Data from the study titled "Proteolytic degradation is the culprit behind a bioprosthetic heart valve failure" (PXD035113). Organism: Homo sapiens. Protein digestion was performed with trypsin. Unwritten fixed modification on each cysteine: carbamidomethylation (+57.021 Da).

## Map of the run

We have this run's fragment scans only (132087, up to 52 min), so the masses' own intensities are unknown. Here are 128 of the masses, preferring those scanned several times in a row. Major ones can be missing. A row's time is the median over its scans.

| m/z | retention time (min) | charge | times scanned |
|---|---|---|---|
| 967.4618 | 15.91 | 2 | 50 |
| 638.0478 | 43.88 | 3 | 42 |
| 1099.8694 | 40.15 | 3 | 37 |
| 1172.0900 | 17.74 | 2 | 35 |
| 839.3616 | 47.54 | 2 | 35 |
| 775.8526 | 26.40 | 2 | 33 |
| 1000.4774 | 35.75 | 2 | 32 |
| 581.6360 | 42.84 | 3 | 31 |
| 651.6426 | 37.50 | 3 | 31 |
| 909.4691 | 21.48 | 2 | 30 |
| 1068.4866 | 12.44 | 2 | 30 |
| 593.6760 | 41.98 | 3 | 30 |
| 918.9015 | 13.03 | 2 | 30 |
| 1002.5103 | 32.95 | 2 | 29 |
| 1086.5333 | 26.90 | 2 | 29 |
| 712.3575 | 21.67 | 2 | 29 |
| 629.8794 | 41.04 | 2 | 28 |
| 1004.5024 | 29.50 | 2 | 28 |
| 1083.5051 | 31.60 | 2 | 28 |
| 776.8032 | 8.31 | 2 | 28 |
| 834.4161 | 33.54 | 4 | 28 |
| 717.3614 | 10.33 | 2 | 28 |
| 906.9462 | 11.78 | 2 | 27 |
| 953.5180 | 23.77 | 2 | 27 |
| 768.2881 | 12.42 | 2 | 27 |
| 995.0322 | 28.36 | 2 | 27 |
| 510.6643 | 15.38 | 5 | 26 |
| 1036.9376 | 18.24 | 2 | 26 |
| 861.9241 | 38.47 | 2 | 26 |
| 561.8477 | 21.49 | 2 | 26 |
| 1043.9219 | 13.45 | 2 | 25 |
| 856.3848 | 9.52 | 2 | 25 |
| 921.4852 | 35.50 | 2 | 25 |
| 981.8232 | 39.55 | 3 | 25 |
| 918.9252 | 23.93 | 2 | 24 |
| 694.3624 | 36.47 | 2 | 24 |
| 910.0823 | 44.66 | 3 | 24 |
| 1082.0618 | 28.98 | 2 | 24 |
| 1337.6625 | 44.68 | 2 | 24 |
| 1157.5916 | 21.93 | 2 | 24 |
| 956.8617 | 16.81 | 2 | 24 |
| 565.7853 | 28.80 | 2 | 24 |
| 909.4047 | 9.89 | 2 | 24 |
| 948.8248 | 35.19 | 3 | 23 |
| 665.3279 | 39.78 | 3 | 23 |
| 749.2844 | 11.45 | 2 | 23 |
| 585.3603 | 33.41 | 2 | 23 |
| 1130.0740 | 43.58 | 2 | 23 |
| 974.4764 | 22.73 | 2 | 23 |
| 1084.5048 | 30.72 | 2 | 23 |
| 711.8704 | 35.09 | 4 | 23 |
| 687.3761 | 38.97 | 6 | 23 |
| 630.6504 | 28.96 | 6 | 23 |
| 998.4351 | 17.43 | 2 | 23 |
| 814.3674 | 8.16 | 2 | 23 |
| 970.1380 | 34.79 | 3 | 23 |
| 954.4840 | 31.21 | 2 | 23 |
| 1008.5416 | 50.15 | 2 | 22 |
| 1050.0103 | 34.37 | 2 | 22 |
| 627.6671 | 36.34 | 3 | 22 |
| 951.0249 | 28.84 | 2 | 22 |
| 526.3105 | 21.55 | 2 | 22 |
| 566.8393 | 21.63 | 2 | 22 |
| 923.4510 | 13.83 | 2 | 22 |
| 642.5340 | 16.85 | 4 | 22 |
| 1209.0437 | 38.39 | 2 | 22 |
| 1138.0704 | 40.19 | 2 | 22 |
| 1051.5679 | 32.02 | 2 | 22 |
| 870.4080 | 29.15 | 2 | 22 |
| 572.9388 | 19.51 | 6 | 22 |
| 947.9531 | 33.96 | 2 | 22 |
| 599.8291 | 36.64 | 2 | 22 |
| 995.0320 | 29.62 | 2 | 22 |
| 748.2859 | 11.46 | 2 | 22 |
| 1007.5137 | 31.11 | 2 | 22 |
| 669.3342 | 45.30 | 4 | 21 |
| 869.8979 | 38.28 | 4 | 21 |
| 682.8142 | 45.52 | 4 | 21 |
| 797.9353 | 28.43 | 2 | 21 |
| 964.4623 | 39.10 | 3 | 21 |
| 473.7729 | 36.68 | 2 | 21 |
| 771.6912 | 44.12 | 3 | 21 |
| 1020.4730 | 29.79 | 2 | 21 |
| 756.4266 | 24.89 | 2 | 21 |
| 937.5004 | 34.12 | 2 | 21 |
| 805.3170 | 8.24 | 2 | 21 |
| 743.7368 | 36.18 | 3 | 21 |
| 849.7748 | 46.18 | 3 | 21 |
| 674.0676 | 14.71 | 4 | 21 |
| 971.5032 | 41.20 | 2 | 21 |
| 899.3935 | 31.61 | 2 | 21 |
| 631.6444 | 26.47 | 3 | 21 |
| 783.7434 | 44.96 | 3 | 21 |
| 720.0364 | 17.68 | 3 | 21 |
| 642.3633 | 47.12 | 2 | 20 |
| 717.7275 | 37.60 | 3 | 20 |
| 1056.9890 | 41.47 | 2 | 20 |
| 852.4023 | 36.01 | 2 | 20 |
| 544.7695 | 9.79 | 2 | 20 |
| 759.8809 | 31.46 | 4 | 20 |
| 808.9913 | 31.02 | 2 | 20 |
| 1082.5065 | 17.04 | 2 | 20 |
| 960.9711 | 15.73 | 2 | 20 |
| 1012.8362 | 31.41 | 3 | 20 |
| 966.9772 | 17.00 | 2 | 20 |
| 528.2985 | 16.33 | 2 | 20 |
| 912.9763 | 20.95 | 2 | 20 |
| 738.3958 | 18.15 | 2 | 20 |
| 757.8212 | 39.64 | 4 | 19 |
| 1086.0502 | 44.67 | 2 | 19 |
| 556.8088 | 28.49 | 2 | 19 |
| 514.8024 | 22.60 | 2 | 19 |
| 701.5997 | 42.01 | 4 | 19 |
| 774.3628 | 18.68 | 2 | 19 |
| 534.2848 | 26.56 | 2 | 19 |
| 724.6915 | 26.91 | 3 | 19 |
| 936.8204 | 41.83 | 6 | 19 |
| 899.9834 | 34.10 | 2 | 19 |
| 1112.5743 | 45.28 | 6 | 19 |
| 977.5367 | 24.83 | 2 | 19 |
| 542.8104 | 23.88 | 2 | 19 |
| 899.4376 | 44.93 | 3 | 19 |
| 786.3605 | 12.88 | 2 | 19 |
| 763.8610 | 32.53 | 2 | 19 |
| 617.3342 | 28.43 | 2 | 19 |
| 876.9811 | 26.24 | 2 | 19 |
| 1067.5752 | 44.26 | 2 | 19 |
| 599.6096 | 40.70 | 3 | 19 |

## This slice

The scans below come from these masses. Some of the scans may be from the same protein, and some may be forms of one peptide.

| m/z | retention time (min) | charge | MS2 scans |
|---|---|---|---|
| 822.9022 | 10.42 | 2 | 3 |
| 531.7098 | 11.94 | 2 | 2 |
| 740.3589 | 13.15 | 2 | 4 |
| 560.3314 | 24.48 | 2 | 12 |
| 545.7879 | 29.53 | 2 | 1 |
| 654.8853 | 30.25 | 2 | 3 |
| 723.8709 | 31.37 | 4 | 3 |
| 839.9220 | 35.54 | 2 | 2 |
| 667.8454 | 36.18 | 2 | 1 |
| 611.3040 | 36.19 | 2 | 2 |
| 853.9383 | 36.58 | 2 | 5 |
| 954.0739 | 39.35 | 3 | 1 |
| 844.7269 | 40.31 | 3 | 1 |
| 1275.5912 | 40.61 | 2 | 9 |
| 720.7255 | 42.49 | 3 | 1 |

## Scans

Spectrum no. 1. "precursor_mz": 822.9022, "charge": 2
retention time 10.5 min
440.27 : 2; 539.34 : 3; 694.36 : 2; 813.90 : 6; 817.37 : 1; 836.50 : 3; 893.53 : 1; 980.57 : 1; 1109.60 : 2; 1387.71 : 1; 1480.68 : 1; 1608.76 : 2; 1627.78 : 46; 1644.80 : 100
Best match: QEYDESGPSIVHRK (prob. 0.90)
Identified fragments:
m/z 440.27: y3
m/z 539.34: y4
m/z 694.36: y12++
m/z 813.90: p-H2O++
m/z 836.50: y7
m/z 893.53: y8
m/z 980.57: y9
m/z 1109.60: y10
m/z 1387.71: y12
m/z 1480.68: b13-H2O
m/z 1644.80: p

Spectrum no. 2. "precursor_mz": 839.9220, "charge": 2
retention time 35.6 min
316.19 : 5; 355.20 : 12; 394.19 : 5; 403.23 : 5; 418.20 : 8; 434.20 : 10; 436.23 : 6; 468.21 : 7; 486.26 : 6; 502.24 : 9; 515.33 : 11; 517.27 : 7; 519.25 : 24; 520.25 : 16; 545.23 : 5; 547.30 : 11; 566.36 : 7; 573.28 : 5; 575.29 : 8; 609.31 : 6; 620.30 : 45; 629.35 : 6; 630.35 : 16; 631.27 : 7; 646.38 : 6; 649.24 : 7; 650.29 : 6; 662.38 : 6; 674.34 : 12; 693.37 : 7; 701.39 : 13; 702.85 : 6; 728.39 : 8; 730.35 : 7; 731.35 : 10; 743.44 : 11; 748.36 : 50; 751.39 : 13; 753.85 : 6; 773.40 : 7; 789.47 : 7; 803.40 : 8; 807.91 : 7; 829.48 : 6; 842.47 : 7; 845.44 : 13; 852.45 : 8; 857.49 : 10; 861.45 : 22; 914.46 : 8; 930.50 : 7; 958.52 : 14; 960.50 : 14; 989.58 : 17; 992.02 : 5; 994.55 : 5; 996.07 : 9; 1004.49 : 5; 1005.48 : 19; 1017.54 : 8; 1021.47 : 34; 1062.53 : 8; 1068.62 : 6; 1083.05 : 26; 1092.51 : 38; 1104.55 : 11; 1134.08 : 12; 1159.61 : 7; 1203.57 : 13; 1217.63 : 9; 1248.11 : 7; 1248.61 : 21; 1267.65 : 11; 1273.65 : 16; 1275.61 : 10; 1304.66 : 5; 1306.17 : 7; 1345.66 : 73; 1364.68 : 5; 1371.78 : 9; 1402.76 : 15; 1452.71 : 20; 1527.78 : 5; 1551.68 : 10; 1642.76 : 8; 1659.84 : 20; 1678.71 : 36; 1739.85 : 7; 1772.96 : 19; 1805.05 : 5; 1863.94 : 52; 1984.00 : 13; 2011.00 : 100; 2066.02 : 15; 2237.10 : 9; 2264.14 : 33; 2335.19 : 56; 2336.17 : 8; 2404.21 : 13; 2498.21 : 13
Best match: GAWFLVCSGALVNER (prob. 0.90)
Identified fragments:
m/z 418.20: y3
m/z 517.27: y4
m/z 547.30: a5
m/z 575.29: b5
m/z 630.35: y5
m/z 674.34: y12-NH3++
m/z 701.39: y6
m/z 845.44: y8
m/z 1005.48: y9
m/z 1104.55: y10
m/z 1217.63: y11
m/z 1364.68: y12

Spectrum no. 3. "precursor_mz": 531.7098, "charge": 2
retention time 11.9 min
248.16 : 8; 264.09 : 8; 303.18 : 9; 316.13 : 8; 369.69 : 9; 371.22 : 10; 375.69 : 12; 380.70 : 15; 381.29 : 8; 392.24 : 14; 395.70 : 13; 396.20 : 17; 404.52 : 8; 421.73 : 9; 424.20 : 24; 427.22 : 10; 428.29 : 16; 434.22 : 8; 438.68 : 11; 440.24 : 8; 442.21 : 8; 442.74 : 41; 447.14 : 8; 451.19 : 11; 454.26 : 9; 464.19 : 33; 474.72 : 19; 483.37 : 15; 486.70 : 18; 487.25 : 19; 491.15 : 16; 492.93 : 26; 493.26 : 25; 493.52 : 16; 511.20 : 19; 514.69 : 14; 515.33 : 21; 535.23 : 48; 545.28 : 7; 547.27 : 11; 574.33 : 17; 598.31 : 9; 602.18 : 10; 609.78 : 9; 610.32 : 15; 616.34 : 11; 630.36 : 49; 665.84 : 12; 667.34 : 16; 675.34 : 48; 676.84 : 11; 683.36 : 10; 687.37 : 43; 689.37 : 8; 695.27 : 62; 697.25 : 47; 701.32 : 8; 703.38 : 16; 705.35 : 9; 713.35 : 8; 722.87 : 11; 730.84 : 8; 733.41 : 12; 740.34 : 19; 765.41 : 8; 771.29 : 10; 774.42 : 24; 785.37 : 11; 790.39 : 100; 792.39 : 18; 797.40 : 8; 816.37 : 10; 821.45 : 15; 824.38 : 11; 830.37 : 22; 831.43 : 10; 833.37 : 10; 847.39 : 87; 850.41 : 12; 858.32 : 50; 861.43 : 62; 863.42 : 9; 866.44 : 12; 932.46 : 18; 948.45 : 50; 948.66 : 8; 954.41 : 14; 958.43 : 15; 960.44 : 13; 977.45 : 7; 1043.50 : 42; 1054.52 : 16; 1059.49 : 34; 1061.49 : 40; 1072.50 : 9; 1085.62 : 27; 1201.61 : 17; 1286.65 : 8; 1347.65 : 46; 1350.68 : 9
Best match: GFYCAECR (prob. 0.90)
Identified fragments:
m/z 464.19: y3
m/z 535.23: y4
m/z 695.27: y5
m/z 858.32: y6
Another precursor seems to contribute: ITCSGDALPK/2 at m/z 531.27, with y4 428.29, y7 687.37, y8 847.39, y9 948.45

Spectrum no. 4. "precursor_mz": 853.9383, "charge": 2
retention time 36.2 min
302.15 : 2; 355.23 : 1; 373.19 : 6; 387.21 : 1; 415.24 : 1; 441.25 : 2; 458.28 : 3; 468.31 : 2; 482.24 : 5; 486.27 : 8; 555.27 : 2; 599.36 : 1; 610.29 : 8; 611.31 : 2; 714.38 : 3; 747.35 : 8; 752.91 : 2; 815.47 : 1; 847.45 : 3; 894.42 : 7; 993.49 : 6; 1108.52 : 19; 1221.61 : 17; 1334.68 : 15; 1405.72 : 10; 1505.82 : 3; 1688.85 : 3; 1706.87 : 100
Best match: AMVALIDVFHQYSGR (prob. 0.99)
Identified fragments:
m/z 302.15: b3
m/z 373.19: b4
m/z 415.24: internal MVAL
m/z 458.28: a5
m/z 482.24: y4
m/z 486.27: b5
m/z 599.36: b6
m/z 610.29: y5
m/z 611.31: y10++
m/z 714.38: b7
m/z 747.35: y6
m/z 752.91: y13++
m/z 894.42: y7
m/z 993.49: y8
m/z 1108.52: y9
m/z 1221.61: y10
m/z 1334.68: y11
m/z 1405.72: y12
m/z 1706.87: p

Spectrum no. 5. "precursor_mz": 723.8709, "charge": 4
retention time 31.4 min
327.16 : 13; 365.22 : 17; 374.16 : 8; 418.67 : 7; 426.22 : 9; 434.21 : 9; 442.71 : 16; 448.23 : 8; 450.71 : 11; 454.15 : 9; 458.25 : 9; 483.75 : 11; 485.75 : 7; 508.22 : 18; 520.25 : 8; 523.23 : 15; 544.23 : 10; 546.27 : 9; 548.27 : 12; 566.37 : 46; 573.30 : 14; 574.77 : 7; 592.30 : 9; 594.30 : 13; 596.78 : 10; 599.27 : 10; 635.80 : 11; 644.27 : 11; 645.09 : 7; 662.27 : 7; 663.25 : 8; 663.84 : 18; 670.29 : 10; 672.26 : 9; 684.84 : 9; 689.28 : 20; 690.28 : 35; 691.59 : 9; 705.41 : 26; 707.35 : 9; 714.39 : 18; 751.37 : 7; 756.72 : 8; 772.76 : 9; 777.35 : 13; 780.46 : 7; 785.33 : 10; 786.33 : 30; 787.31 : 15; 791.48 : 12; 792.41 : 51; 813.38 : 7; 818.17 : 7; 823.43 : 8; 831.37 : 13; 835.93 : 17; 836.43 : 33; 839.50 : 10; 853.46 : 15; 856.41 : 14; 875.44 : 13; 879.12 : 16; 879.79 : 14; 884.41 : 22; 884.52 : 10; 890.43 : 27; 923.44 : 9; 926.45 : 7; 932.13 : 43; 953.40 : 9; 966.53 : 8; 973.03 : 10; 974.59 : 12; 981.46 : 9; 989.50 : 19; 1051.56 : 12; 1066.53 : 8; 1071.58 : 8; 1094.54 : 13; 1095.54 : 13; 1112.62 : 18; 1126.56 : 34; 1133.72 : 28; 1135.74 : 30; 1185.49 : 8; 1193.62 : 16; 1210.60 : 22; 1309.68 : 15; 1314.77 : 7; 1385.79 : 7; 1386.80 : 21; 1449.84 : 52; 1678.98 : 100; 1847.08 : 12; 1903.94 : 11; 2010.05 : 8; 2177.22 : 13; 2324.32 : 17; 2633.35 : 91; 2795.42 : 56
Best match: VCGNERPAPIQSIGSSLHVLFHSDGSK (prob. 0.90)
Identified fragments:
m/z 442.71: b8++
m/z 663.84: y12++
m/z 707.35: y13++
m/z 777.35: y7
m/z 792.41: y15++
m/z 835.93: y16++
m/z 836.43: y16++ iso1
m/z 856.41: a8
m/z 875.44: b17-NH3++
m/z 884.41: b8
m/z 890.43: y8
m/z 981.46: b9
m/z 989.50: y9
m/z 1094.54: b10
m/z 1095.54: b10 iso1
m/z 1126.56: y10
m/z 1903.94: b18
m/z 2633.35: y25

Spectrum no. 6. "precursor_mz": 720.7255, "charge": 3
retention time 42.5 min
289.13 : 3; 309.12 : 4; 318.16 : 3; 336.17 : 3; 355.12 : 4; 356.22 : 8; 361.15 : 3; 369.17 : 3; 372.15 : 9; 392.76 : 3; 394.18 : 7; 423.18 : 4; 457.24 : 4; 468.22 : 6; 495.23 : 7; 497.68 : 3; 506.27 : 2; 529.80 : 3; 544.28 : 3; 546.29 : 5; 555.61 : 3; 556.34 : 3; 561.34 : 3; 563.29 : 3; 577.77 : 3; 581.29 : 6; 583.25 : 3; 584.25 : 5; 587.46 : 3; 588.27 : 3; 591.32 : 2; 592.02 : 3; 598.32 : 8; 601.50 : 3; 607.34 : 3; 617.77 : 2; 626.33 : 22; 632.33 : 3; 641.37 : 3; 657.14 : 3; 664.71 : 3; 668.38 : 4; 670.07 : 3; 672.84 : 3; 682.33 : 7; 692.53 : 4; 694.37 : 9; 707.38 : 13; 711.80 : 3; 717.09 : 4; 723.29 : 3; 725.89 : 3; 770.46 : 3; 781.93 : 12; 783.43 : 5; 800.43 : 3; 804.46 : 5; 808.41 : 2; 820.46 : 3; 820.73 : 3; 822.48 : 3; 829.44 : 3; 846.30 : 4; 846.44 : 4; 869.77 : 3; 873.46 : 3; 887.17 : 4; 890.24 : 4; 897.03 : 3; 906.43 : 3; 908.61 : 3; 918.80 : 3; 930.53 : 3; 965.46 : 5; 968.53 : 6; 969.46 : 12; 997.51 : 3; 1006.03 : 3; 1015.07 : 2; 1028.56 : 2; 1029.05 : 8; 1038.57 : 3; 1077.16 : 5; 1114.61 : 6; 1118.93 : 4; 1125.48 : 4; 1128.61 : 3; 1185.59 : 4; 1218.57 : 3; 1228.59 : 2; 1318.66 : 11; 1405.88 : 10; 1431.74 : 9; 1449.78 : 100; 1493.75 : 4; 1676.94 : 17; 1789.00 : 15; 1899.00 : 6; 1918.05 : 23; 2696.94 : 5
Best match: NQEILIPTHFFIVLTSCK (prob. 0.99)
Identified fragments:
m/z 355.12: b3-NH3
m/z 372.15: b3
m/z 394.18: y3
m/z 495.23: y4
m/z 581.29: b5-NH3
m/z 598.32: b5
m/z 626.33: y10++
m/z 694.37: b6-NH3
m/z 707.38: y6
m/z 781.93: y13++
m/z 820.46: y7
m/z 1028.56: b9-H2O
m/z 1114.61: y9
m/z 1431.74: y12-H2O
m/z 1449.78: y12
m/z 1789.00: y15
m/z 1918.05: y16

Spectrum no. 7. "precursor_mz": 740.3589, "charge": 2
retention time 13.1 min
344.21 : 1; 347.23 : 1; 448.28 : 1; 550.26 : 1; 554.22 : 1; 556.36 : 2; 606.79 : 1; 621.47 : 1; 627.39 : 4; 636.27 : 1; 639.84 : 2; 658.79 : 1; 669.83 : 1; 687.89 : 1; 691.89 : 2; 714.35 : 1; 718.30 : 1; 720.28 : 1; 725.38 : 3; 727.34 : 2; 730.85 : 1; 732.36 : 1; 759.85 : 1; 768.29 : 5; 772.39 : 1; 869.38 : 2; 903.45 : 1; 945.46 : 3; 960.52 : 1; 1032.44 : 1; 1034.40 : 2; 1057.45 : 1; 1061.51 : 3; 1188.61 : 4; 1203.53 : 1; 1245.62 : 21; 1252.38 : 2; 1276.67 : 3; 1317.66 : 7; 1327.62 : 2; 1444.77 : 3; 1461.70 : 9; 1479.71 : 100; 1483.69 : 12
Best match: YAGKDGYNYTLSK (prob. 0.99)
Identified fragments:
m/z 347.23: y3
m/z 448.28: y4
m/z 658.79: b12-NH3++
m/z 725.38: y6
m/z 869.38: b8
m/z 945.46: y8
m/z 1032.44: b9
m/z 1188.61: y10
m/z 1245.62: y11
m/z 1479.71: p

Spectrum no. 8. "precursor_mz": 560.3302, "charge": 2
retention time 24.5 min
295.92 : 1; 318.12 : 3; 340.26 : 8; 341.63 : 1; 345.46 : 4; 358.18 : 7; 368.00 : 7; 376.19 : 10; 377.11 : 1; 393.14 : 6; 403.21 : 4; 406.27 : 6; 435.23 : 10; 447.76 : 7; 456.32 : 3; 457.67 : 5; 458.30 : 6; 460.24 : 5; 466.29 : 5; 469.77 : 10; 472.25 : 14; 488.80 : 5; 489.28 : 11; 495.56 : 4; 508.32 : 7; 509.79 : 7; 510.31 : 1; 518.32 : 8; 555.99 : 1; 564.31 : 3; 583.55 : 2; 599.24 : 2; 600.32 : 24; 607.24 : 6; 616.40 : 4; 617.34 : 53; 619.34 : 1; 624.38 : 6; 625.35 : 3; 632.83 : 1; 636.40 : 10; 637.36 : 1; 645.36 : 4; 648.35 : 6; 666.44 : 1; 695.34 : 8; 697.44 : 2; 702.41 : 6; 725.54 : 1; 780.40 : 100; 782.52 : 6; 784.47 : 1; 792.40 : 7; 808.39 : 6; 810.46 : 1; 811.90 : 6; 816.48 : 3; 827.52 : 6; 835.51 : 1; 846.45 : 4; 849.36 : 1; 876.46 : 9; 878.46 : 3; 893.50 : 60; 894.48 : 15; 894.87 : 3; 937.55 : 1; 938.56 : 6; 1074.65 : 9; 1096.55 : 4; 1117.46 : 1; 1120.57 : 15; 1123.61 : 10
Best match: ILLYHAVKY (prob. 0.75)
Identified fragments:
m/z 340.26: b3
m/z 600.32: y5-NH3
m/z 617.34: y5
m/z 780.40: y6
m/z 876.46: y7-NH3
m/z 893.50: y7
m/z 938.56: b8

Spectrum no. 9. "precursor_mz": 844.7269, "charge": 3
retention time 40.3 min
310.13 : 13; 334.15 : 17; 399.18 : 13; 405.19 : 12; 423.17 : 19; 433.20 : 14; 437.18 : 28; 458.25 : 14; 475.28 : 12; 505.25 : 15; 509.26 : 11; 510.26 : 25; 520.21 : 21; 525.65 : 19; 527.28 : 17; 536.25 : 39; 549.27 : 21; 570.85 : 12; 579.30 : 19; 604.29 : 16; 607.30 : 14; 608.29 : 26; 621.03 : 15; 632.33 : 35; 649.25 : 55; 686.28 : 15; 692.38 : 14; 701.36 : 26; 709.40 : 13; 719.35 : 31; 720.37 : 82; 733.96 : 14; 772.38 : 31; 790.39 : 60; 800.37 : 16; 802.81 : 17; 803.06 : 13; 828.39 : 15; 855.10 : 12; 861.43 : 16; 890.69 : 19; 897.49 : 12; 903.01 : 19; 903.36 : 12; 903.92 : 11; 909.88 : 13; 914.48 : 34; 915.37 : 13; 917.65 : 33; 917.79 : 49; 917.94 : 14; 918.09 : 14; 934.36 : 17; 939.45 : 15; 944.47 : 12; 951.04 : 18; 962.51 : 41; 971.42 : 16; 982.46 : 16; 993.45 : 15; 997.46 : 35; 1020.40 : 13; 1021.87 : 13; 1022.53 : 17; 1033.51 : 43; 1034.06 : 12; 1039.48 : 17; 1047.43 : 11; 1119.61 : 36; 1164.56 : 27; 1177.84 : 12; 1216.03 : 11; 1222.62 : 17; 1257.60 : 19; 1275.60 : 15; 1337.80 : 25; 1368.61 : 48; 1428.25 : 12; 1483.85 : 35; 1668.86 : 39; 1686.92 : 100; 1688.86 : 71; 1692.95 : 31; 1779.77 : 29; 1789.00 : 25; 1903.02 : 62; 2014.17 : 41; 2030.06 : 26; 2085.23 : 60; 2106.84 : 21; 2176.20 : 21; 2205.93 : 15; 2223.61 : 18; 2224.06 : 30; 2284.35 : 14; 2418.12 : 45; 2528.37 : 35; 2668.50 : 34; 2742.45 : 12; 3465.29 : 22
Best match: LCYVALDFEQEMATAASSSS[-18.0106]LEK (prob. 0.40); or LCYVALDFEQEMATAASSSSLE[-18.0106]K (prob. 0.35); or LCYVALDFEQEMATAASSS[-18.0106]SLEK (prob. 0.10); or LCYVALDFEQEMATAASS[-18.0106]SSLEK (prob. 0.05)
Identified fragments for the leading candidate:
m/z 399.18: internal SS[-18.0106]LE
m/z 437.18: b3
m/z 458.25: y4
m/z 520.21: internal DFEQ
m/z 527.28: y5-H2O
m/z 536.25: b4
m/z 607.30: b5
m/z 632.33: y6
m/z 692.38: a6
m/z 719.35: y7
m/z 720.37: b6
m/z 772.38: y8-H2O
m/z 790.39: y8
m/z 861.43: y9
m/z 944.47: y10-H2O
m/z 982.46: b8
m/z 1033.51: y11
m/z 1039.48: y20-H2O++
m/z 1164.56: y12
m/z 1368.61: b11

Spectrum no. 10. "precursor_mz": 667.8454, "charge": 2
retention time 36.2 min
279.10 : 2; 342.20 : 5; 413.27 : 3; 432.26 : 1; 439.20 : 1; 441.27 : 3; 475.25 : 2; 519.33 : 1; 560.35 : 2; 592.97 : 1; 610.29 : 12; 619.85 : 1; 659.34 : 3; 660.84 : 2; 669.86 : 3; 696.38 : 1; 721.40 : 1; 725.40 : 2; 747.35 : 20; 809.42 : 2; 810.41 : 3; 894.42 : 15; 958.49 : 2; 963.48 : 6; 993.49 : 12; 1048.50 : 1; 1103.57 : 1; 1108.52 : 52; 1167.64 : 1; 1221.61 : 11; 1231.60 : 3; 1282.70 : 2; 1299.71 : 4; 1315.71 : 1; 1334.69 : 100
Against scan 4, the neutral mass is about 372.19 Da lighter. The peaks in common include that scan's y5, y6, y7, y8, y9 and y10. Moved by the same mass: scan 4's b7 to 342.20 (b3 here).
Best match: LIDVFHQYSGR (prob. 0.99)
Identified fragments:
m/z 342.20: b3
m/z 439.20: y7-NH3++
m/z 441.27: b4
m/z 610.29: y5
m/z 659.34: p-NH3++
m/z 725.40: b6
m/z 747.35: y6
m/z 894.42: y7
m/z 993.49: y8
m/z 1103.57: b9
m/z 1108.52: y9
m/z 1221.61: y10
m/z 1334.69: p

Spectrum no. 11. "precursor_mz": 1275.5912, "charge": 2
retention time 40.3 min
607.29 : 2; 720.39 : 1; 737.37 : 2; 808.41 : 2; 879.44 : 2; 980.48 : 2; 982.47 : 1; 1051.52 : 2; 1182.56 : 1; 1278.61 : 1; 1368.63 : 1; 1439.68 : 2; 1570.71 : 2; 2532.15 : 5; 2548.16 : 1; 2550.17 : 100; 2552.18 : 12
Best match: LCYVALDFEQEMATAASSSSLEK (prob. 0.90)
Identified fragments:
m/z 607.29: b5
m/z 720.39: b6
m/z 737.37: y7
m/z 808.41: y8
m/z 879.44: y9
m/z 980.48: y10
m/z 982.47: b8
m/z 1051.52: y11
m/z 1182.56: y12
m/z 1368.63: b11
m/z 1439.68: y14
m/z 1570.71: b13
m/z 2550.17: p

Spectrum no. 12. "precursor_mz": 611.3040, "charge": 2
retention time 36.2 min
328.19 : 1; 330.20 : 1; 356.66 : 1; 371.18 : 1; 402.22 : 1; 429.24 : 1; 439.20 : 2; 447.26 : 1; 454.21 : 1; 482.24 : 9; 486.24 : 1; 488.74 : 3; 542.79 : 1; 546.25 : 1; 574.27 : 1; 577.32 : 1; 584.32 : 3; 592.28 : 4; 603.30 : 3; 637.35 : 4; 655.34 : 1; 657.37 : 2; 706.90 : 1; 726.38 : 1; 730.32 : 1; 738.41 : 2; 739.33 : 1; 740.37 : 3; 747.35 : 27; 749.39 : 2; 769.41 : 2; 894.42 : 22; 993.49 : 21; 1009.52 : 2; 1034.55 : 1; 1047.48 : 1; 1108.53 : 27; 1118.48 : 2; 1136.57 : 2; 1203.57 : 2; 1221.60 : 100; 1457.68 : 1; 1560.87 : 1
Relative to scan 10, this peptide measures about 113.08 Da lighter. Recurring here: scan 10's y6, y7, y8 and y9. Shifted by that mass: scan 10's b4 to 328.19 (b3 here).
Best match: IDVFHQYSGR (prob. 0.99)
Identified fragments:
m/z 328.19: b3
m/z 439.20: y7-NH3++
m/z 482.24: y4
m/z 488.74: y8-NH3++
m/z 546.25: y9-NH3++
m/z 592.28: y5-H2O
m/z 730.32: y6-NH3
m/z 740.37: b6
m/z 747.35: y6
m/z 894.42: y7
m/z 993.49: y8
m/z 1047.48: b9
m/z 1108.53: y9
m/z 1221.60: p

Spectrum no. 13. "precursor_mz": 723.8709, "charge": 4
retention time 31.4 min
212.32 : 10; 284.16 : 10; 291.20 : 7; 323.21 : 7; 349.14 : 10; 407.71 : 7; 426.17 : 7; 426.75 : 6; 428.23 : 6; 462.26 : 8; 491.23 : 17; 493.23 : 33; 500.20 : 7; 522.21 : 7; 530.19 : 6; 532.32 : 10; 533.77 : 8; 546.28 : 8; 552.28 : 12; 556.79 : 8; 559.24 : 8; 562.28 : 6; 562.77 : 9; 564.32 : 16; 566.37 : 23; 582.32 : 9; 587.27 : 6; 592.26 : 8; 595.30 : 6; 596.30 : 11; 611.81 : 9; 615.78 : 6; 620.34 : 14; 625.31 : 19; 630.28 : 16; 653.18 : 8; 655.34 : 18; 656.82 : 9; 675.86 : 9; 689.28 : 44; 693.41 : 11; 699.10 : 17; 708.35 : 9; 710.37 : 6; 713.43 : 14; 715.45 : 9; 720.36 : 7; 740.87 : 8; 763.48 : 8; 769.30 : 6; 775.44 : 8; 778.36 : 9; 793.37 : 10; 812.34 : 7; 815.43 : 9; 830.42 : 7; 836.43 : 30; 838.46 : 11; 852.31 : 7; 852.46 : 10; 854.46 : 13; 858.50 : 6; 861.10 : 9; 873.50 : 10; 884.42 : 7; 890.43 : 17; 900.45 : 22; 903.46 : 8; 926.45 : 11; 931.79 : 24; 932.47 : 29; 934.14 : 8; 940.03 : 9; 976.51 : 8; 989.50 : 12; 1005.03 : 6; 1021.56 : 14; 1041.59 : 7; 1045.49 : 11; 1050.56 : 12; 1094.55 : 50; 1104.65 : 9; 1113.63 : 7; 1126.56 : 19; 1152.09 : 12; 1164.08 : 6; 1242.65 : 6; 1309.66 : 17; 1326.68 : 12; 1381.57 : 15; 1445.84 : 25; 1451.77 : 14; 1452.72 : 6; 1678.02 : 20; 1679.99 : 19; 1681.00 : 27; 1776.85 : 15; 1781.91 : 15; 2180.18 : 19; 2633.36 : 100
The same precursor as scan 5 and at about the same time. The peaks in common include scan 5's b8, b10, y8, y9, y10 and y25.
Best match: VCGNERPAPIQSIGSSLHVLFHSDGSK (prob. 0.90)
Identified fragments:
m/z 491.23: b9++
m/z 493.23: y5
m/z 611.81: b11++
m/z 620.34: y11++
m/z 630.28: y6
m/z 699.10: y26++++
m/z 884.42: b8
m/z 890.43: y8
m/z 931.79: y26+++
m/z 989.50: y9
m/z 1005.03: y19++
m/z 1094.55: b10
m/z 1126.56: y10
m/z 1309.66: y12-NH3
m/z 1326.68: y12
m/z 1452.72: y14-H2O
m/z 1781.91: y17-NH3
m/z 2633.36: y25

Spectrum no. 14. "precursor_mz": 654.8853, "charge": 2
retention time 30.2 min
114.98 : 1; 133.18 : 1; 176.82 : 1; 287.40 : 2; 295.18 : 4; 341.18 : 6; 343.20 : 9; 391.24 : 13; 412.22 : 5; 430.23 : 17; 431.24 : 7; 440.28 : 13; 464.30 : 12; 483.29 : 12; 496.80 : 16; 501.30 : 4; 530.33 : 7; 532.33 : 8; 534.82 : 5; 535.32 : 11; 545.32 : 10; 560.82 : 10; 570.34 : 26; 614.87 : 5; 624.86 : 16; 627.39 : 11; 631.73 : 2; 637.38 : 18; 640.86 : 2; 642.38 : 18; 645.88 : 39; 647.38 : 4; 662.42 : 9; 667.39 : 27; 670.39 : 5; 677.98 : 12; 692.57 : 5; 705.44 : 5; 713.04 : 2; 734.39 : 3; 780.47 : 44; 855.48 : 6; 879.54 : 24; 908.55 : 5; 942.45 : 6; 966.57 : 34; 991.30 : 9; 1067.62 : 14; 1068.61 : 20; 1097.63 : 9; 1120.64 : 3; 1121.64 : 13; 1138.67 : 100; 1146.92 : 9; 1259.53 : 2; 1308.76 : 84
Best match: AVATSVLHLLER (prob. 0.99)
Identified fragments:
m/z 343.20: b4
m/z 412.22: b5-H2O
m/z 430.23: b5
m/z 440.28: y7++
m/z 530.33: y4
m/z 560.82: y10-H2O++
m/z 642.38: b7
m/z 645.88: p-H2O++
m/z 667.39: y5
m/z 780.47: y6
m/z 879.54: y7
m/z 966.57: y8
m/z 1067.62: y9
m/z 1120.64: y10-H2O
m/z 1121.64: y10-NH3
m/z 1138.67: y10
m/z 1308.76: p

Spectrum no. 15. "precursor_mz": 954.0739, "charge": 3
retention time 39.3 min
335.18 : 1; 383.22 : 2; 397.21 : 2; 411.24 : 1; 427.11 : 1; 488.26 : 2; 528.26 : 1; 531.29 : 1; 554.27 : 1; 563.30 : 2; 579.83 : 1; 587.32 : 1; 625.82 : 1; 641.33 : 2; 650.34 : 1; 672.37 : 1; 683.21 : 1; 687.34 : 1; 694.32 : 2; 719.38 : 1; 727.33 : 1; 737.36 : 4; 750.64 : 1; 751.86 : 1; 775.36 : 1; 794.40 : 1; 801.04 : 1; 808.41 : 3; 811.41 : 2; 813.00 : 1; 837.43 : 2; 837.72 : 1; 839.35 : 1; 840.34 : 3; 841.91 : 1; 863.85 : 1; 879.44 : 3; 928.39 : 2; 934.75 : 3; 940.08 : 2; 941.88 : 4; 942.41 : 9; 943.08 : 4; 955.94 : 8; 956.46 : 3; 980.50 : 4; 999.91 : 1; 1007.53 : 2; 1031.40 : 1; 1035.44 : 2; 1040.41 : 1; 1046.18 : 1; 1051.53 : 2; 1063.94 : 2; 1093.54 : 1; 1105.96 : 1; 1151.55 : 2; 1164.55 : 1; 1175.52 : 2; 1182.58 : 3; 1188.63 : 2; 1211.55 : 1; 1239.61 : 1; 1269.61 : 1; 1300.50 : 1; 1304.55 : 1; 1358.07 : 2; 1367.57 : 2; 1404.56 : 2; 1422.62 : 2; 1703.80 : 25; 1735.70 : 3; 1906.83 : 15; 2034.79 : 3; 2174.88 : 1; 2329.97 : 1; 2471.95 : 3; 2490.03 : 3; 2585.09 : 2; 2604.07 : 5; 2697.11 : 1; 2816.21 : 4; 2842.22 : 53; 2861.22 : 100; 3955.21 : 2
Best match: EKLCYVALDFEQEMATAASSSSLEK with an iron(III) ion in place of three protons (+52.911 Da) (unlocalised) (prob. 0.40)
Identified fragments:
m/z 563.30: y5
m/z 650.34: y6
m/z 694.32: b5
m/z 737.36: y7
m/z 808.41: y8
m/z 879.44: y9
m/z 980.50: y10
m/z 1051.53: y11
m/z 1105.96: b19++
m/z 1164.55: y12-H2O
m/z 1182.58: y12
m/z 1239.61: b10
m/z 1404.56: b11-NH3
m/z 1422.62: y14-NH3
m/z 2034.79: b17-H2O
m/z 2329.97: y21
m/z 2471.95: b22
m/z 2490.03: y22
m/z 2585.09: b23
m/z 2697.11: b24-NH3

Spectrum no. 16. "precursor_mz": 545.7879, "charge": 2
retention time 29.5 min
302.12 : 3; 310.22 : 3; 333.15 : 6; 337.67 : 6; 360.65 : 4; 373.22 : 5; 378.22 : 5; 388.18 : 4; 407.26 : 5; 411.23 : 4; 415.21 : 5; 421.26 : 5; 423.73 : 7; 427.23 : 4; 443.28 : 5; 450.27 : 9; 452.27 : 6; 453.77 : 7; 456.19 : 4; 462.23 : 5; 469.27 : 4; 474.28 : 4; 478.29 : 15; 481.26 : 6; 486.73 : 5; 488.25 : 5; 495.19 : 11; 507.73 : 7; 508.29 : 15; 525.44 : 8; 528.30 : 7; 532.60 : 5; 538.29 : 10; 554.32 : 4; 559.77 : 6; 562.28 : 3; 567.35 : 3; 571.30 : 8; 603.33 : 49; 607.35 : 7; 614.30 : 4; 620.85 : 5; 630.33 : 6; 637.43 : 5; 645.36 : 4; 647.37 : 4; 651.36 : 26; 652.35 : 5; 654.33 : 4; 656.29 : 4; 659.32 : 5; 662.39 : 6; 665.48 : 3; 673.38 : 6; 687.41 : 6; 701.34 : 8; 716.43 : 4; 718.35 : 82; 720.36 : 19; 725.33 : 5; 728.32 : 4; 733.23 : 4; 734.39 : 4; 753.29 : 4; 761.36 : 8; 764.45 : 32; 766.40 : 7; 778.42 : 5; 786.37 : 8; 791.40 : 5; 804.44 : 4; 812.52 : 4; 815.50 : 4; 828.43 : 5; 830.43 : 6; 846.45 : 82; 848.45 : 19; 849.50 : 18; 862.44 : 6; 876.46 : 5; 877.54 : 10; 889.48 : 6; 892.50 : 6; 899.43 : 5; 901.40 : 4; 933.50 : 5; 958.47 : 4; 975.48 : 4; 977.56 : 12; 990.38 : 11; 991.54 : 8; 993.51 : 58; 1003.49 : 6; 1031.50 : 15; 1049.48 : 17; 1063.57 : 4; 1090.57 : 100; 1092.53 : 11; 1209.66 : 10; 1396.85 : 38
Best match: PFKDWIER (prob. 0.98)
Identified fragments:
m/z 337.67: b5++
m/z 373.22: b3
m/z 415.21: y6-NH3++
m/z 423.73: y6++
m/z 488.25: b4
m/z 603.33: y4
m/z 718.35: y5
m/z 828.43: y6-H2O
m/z 846.45: y6
m/z 899.43: b7-NH3
m/z 993.51: y7
m/z 1090.57: p

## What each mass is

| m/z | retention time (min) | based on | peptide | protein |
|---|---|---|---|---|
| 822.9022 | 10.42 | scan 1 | QEYDESGPSIVHRK | ACTG1 (or a close relative) |
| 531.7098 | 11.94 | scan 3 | GFYCAECR | PAMR1 |
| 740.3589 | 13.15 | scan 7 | YAGKDGYNYTLSK | S100A11 |
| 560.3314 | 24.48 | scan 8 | ILLYHAVKY (uncertain) | LRBA, if the peptide is right |
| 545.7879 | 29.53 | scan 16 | PFKDWIER | PAMR1 |
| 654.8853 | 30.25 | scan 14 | AVATSVLHLLER | ADAMTSL3 |
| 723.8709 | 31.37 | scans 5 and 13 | VCGNERPAPIQSIGSSLHVLFHSDGSK | PAMR1 |
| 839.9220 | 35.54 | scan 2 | GAWFLVCSGALVNER | PAMR1 |
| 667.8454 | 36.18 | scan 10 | LIDVFHQYSGR | S100B |
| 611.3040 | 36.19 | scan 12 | IDVFHQYSGR | S100B |
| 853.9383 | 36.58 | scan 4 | AMVALIDVFHQYSGR | S100B |
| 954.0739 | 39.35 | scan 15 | EKLCYVALDFEQEMATAASSSSLEK and an iron(III) ion in place of three protons (+52.911 Da), position not fixed by the fragments (only a guess) | ACTG1 (or a close relative), if the peptide is right |
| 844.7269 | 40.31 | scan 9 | LCYVALDFEQEMATAASSSS[-18.0106]LEK (site uncertain) | ACTG1 (or a close relative) |
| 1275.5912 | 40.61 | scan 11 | LCYVALDFEQEMATAASSSSLEK | ACTG1 (or a close relative) |
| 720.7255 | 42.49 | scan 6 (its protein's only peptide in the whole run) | NQEILIPTHFFIVLTSCK | ENPP1 (rests on one peptide) |

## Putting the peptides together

- Scans 1, 9 and 11: 2 peptides of Actin, cytoplasmic 2 (ACTG1, P63261). These scans cover residues 216-238 and 360-373 of its 375 residues. Each could also come from a close relative. Scan 15 may belong here too.
- Scans 2, 3, 5, 13 and 16: 4 peptides of Inactive serine protease PAMR1 (PAMR1, Q6UXH9). These scans cover residues 110-117, 198-224, 483-497 and 710-717 of its 720 residues.
- Scans 4, 10 and 12: 3 peptides of Protein S100-B (S100B, P04271). These scans cover residues 7-21 of its 92 residues.